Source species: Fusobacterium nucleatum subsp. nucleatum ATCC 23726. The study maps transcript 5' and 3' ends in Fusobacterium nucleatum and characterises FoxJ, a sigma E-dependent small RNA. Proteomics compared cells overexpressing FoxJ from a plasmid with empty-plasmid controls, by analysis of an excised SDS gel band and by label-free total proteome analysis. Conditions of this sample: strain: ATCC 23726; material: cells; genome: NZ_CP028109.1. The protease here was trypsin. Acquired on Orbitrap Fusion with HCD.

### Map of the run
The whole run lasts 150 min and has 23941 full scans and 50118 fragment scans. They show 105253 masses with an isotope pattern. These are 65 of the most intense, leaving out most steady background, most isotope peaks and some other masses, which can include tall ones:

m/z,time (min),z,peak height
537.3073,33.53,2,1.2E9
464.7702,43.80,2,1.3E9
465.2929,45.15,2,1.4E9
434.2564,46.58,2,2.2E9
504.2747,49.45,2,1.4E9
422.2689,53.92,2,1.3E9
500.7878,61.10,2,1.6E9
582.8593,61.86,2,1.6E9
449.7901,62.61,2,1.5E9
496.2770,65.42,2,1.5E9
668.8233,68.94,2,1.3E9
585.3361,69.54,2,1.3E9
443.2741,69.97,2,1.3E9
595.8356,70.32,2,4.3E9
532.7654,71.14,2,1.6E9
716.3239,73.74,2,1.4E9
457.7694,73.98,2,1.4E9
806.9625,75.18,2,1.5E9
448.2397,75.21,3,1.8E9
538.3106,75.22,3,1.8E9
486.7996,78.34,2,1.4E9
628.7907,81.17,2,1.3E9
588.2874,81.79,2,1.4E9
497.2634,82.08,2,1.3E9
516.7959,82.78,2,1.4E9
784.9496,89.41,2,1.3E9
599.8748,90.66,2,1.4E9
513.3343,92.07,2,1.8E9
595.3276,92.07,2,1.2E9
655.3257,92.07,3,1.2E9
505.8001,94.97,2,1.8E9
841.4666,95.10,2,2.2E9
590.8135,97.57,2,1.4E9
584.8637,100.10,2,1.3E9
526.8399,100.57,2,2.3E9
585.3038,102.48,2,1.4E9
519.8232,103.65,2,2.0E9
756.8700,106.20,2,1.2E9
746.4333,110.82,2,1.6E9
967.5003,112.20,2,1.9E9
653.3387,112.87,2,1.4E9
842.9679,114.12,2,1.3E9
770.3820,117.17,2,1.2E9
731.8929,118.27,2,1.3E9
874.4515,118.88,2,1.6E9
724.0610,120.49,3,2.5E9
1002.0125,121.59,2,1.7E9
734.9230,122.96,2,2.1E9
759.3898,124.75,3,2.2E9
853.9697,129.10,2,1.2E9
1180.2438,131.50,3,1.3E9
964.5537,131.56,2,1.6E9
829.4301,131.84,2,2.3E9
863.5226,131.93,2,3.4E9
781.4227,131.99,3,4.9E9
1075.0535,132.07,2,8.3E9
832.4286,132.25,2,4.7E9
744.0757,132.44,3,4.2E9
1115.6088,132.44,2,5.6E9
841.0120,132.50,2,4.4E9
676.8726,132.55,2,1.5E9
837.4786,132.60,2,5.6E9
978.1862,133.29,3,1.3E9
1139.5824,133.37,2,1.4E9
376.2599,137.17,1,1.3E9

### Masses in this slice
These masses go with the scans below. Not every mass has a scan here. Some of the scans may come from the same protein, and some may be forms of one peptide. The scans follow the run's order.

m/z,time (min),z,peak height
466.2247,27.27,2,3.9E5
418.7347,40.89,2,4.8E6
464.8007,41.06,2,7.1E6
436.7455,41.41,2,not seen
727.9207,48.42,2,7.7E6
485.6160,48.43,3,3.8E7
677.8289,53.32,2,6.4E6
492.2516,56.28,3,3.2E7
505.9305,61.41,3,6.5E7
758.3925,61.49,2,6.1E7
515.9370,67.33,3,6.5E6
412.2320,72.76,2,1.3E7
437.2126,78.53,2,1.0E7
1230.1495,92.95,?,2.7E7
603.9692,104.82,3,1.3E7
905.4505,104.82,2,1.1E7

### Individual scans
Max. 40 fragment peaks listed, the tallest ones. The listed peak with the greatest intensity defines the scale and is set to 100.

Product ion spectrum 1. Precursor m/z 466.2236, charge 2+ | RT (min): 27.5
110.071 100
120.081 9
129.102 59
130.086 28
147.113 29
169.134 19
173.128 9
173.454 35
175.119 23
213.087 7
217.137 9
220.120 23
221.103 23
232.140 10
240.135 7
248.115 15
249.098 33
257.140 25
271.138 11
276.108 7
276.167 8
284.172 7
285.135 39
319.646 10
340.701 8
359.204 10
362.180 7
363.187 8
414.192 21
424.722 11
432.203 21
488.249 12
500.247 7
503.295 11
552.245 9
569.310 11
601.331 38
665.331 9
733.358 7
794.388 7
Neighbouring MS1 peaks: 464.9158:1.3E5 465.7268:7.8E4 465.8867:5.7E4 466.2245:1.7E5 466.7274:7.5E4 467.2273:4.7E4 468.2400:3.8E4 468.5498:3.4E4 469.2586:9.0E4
Annotation:
147.113,y1
363.187,y3
500.247,y4
794.388,y6
285.135,b2
432.203,b3
129.102,y1-H2O
130.086,y1-NH3
414.192,b3-H2O
319.646,b5-H2O++
257.140,a2
110.071,immonium H
120.081,immonium F
Top hit: HFFHSEK
Confidence: high

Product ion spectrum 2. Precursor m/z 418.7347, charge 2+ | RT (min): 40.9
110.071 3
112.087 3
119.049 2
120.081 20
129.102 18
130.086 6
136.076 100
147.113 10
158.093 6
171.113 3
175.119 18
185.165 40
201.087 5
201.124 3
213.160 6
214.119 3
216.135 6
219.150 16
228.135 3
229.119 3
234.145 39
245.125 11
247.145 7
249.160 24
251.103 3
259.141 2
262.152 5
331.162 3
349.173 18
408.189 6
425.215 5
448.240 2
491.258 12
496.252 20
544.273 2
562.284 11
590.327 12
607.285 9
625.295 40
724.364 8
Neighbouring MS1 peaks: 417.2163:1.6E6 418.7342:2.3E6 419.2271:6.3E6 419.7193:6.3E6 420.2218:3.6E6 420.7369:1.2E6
Annotation:
175.119,y1
491.258,y5
590.327,y6
247.145,b2
158.093,y1-NH3
259.141,y2-NH3
219.150,a2
112.087,immonium R-NH3
120.081,immonium F
Top hit: VFVAGSTR
Confidence: fairly high
Apparently also in the isolation window: LVEAYSR (2+), giving b2 213.160, y2 262.152, y3 425.215, y4 496.252, y5 625.295, y6 724.364

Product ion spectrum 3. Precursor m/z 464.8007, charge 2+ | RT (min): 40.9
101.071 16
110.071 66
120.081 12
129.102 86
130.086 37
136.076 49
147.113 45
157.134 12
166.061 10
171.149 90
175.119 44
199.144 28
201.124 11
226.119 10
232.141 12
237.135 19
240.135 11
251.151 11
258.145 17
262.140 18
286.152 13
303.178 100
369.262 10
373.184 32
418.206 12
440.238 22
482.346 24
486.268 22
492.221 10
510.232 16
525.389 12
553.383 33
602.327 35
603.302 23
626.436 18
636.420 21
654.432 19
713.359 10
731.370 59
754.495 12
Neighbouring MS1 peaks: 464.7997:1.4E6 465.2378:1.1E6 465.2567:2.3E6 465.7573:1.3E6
Annotation:
147.113,y1
369.262,b3
482.346,b4
553.383,b5
654.432,b6
129.102,y1-H2O
130.086,y1-NH3
258.145,y2-NH3
636.420,b6-H2O
525.389,a5
626.436,a6
101.071,immonium Q
Top hit: RLVLATQK
Confidence: high

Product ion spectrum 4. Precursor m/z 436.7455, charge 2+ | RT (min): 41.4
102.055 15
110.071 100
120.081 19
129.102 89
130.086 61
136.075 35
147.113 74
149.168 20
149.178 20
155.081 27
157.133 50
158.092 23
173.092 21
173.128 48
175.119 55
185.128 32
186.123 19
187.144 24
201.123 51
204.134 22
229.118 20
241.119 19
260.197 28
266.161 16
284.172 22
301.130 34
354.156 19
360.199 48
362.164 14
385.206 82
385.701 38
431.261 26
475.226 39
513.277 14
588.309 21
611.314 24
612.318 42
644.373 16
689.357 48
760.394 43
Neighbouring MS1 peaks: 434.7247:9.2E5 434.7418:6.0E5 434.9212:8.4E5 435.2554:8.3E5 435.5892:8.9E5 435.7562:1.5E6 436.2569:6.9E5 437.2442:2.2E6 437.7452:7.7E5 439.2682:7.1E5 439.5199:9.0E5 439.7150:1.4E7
Annotation:
147.113,y1
260.197,y2
431.261,y4
644.373,y6
229.118,b2
129.102,y1-H2O
130.086,y1-NH3
201.123,a2
102.055,immonium E
Top hit: VENVGNLK
Confidence: high

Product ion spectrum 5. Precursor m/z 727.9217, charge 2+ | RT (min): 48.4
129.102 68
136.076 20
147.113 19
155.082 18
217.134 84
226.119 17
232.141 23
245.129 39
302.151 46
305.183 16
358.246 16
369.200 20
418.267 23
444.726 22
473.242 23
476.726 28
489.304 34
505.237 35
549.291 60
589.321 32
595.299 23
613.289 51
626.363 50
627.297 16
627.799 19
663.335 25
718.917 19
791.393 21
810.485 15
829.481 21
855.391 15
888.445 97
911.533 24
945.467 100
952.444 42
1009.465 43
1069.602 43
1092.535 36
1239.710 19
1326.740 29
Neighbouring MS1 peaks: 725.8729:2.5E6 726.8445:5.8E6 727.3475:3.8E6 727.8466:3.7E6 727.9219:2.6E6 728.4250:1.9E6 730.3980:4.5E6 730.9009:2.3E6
Annotation:
147.113,y1
418.267,y4
489.304,y5
626.363,y6
810.485,y8
911.533,y9
1069.602,y11
1239.710,y13
1326.740,y14
829.481,b9
129.102,y1-H2O
589.321,b13-H2O++
718.917,precursor-H2O++
Top hit: KSGLGTTAIHAGTLK
Confidence: high
Apparently also in the isolation window: AGAPFGPGANPM[+15.9949]HGR (2+), giving y2 232.141, y3 369.200, y5 613.289, y8 855.391, y9 952.444, y10 1009.465

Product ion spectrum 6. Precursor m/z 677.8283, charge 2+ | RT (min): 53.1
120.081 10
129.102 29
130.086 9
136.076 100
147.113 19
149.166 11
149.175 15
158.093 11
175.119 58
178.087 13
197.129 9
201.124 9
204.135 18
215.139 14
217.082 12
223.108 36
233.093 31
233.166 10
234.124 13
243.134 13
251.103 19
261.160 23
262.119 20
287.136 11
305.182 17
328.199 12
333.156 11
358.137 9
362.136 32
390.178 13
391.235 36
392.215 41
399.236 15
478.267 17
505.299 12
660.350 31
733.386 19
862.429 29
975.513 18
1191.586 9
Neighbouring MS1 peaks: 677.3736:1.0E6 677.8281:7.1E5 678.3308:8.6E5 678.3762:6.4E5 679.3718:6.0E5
Annotation:
147.113,y1
204.135,y2
305.182,y3
392.215,y4
505.299,y5
733.386,y7
862.429,y8
975.513,y9
1191.586,y11
251.103,b2
129.102,y1-H2O
130.086,y1-NH3
233.093,b2-H2O
362.136,b3-H2O
223.108,a2
201.124,int. IS
215.139,int. EL-CO
217.082,int. SE
243.134,int. EL
358.137,int. ENN
136.076,immonium Y
Top hit: YSELENNISTGK
Confidence: high

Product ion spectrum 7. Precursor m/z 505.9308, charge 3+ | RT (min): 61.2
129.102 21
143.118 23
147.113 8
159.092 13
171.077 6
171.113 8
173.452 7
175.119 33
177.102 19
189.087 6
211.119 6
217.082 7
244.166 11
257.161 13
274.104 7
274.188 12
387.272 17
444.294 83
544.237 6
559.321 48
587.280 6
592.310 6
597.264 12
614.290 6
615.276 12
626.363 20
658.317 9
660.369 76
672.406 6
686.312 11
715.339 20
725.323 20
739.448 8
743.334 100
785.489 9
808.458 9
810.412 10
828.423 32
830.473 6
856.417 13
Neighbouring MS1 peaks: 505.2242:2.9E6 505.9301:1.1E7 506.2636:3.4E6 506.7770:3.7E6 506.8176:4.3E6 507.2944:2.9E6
Annotation:
175.119,y1
274.188,y2
387.272,y3
444.294,y4
559.321,y5
660.369,y6
830.473,y8
544.237,b4
615.276,b5
686.312,b6
743.334,b7
856.417,b8
257.161,y2-NH3
597.264,b5-H2O
725.323,b7-H2O
587.280,a5
658.317,a6
715.339,a7
828.423,a8
143.118,int. GI-CO
171.113,int. GI
189.087,int. TD-CO
217.082,int. TD
274.104,int. TDG
Top hit: EEREAAGITDGLVR
Confidence: high
Apparently also in the isolation window: ARLVADLVR (2+), giving b6 626.363, y6 672.406, b7 739.448, y7 785.489

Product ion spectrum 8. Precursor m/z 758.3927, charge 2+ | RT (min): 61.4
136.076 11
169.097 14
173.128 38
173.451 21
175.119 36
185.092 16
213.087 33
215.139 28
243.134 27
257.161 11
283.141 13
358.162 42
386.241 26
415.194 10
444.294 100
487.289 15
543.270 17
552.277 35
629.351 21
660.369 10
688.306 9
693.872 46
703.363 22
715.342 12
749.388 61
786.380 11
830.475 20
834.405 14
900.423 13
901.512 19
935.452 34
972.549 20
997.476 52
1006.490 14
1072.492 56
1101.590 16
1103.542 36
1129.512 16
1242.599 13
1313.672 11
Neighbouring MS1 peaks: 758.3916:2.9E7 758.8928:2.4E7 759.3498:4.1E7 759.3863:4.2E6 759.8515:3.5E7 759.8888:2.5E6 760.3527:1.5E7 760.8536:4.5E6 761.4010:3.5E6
The same neutral mass as scan 7, at another charge and at about the same time. The peaks in common include that scan's y1, y4, y6 and y8.
Annotation:
175.119,y1
444.294,y4
660.369,y6
830.475,y8
901.512,y9
972.549,y10
1101.590,y11
629.351,y12++
693.872,y13++
415.194,b3
1072.492,b10
1129.512,b11
1242.599,b12
257.161,y2-NH3
749.388,precursor-H2O++
215.139,int. IT
Top hit: EEREAAGITDGLVR
Confidence: high
Apparently also in the isolation window: IEDYPNAYNQYK (2+), giving b2 243.134, b3 358.162, y4 552.277, y5 715.342, y6 786.380, y7 900.423, y8 997.476

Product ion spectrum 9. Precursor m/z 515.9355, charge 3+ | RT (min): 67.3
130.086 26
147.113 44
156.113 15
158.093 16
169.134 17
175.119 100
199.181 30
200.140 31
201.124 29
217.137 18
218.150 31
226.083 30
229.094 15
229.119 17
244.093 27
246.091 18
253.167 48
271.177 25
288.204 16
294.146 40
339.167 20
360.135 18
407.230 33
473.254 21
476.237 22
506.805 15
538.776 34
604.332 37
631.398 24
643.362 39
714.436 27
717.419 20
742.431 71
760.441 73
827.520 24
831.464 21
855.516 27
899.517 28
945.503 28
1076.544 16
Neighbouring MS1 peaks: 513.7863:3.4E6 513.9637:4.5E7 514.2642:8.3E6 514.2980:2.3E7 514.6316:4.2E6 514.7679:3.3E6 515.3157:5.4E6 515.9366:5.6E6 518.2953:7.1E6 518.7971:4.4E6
Annotation:
147.113,y1
218.150,y2
476.237,y4
604.332,y5
717.419,y6
831.464,y7
945.503,y8
473.254,y8++
1076.544,y9
538.776,y9++
244.093,b2
130.086,y1-NH3
200.140,y2-H2O
201.124,y2-NH3
407.230,y7-H2O++
226.083,b2-H2O
339.167,b3-H2O
360.135,int. MNN
Top hit: ENLIMNNIKEEAK
Confidence: high
Apparently also in the isolation window: IREMLVLR (2+), giving y1 175.119, y2 288.204, y5 631.398, b5 643.362, b6 742.431, y6 760.441, b7 855.516

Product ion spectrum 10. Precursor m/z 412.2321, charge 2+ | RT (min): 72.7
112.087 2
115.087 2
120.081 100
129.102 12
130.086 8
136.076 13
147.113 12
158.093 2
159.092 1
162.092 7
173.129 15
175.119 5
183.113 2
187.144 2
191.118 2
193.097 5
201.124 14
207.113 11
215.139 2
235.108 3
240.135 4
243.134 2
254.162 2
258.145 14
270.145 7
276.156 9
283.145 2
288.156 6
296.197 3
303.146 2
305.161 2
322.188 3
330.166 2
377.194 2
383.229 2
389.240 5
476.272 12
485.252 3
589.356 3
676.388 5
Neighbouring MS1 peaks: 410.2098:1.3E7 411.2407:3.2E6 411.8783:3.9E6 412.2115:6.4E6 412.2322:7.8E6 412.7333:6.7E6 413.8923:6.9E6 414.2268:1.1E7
Annotation:
147.113,y1
276.156,y2
389.240,y3
476.272,y4
589.356,y5
676.388,y6
235.108,b2
129.102,y1-H2O
130.086,y1-NH3
258.145,y2-H2O
207.113,a2
173.129,int. SI-CO
183.113,int. SI-H2O
201.124,int. SI
215.139,int. LE-CO
243.134,int. LE
270.145,int. SIS-H2O
288.156,int. SIS
330.166,int. SLE
120.081,immonium F
Top hit: FSISLEK
Confidence: high

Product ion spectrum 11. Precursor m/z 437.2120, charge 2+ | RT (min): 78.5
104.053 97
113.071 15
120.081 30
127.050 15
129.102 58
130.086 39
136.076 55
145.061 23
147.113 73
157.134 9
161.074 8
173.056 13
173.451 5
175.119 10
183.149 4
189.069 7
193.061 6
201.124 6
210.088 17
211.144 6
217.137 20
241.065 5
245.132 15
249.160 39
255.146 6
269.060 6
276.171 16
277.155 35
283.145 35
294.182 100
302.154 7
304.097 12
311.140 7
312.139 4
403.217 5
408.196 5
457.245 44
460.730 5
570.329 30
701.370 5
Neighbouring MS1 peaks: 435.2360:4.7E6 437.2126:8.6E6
Annotation:
147.113,y1
294.182,y2
457.245,y3
570.329,y4
701.370,y5
173.056,b2
304.097,b3
129.102,y1-H2O
130.086,y1-NH3
276.171,y2-H2O
277.155,y2-NH3
145.061,a2
161.074,int. GM-CO
189.069,int. GM
217.137,int. ML-CO
245.132,int. ML
283.145,int. YF-CO
302.154,int. GML
311.140,int. YF
408.196,int. MLY
104.053,immonium M
120.081,immonium F
136.076,immonium Y
Top hit: DGMLYFK
Confidence: high

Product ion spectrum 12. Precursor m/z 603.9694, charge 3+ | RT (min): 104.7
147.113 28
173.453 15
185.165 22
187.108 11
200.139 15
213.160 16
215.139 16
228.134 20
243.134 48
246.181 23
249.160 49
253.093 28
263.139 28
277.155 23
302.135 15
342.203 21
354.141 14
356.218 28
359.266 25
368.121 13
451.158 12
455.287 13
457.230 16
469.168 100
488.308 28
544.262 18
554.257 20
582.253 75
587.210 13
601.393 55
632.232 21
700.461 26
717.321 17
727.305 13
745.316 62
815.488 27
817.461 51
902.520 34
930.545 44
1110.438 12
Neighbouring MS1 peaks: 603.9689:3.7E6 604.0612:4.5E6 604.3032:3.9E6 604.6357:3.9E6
Annotation:
147.113,y1
246.181,y2
359.266,y3
488.308,y4
601.393,y5
700.461,y6
815.488,y7
902.520,y8
354.141,b3
469.168,b4
582.253,b5
745.316,b6
1110.438,b9
451.158,b4-H2O
727.305,b6-H2O
717.321,b12-H2O++
554.257,a5
185.165,int. VL-CO
213.160,int. VL
215.139,int. LE-CO
243.134,int. LE
249.160,int. IY-CO
253.093,int. DH
277.155,int. IY
302.135,int. SDV
342.203,int. VLE
356.218,int. LEL
368.121,int. DHD
455.287,int. VLEL
457.230,int. DVLE
Top hit: TDHDIYYSDVLELVK
Confidence: high

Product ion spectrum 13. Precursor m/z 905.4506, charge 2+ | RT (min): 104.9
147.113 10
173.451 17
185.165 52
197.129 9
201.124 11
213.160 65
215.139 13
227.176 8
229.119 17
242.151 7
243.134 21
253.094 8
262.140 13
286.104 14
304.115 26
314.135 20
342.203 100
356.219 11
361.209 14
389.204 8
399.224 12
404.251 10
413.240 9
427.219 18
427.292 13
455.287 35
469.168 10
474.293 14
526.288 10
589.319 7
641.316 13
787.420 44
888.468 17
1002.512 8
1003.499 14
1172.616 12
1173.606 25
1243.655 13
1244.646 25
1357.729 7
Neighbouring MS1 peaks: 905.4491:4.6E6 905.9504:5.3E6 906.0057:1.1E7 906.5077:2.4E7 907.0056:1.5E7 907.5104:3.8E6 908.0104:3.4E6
Annotation:
147.113,y1
469.168,b4
Top hit: TDHDIYYSDVLELVK
Confidence: low

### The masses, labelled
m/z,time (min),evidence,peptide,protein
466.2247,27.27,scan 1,HFFHSEK,trmB
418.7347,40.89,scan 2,VFVAGSTR,trmB
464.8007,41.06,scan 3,RLVLATQK,trmB
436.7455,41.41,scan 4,VENVGNLK,trmB
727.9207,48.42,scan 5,KSGLGTTAIHAGTLK,FN1419
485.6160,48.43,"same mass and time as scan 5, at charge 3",KSGLGTTAIHAGTLK,FN1419
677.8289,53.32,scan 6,YSELENNISTGK,trmB
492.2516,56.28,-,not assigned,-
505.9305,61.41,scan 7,EEREAAGITDGLVR,a variant or close relative of FN1419
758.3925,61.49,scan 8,EEREAAGITDGLVR,a variant or close relative of FN1419
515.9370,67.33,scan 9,ENLIMNNIKEEAK,trmB
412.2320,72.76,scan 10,FSISLEK,trmB
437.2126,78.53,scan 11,DGMLYFK,trmB
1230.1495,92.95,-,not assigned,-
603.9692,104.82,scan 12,TDHDIYYSDVLELVK,trmB
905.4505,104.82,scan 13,TDHDIYYSDVLELVK (uncertain),"trmB, if the peptide is right"

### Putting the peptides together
- Scans 1, 2, 3, 4, 6, 9, 10, 11 and 12: 9 peptides of tRNA (guanine-N(7)-)-methyltransferase (trmB, D5RF90). These scans cover residues 193-207, 227-234, 280-291, 403-415, 420-426, 500-507 and 570-591 of its 640 residues. Scan 13 may belong here too.
- Scans 5, 7 and 8: 2 peptides of L-methionine gamma-lyase (FN1419, Q8RDT4) or of its close relatives.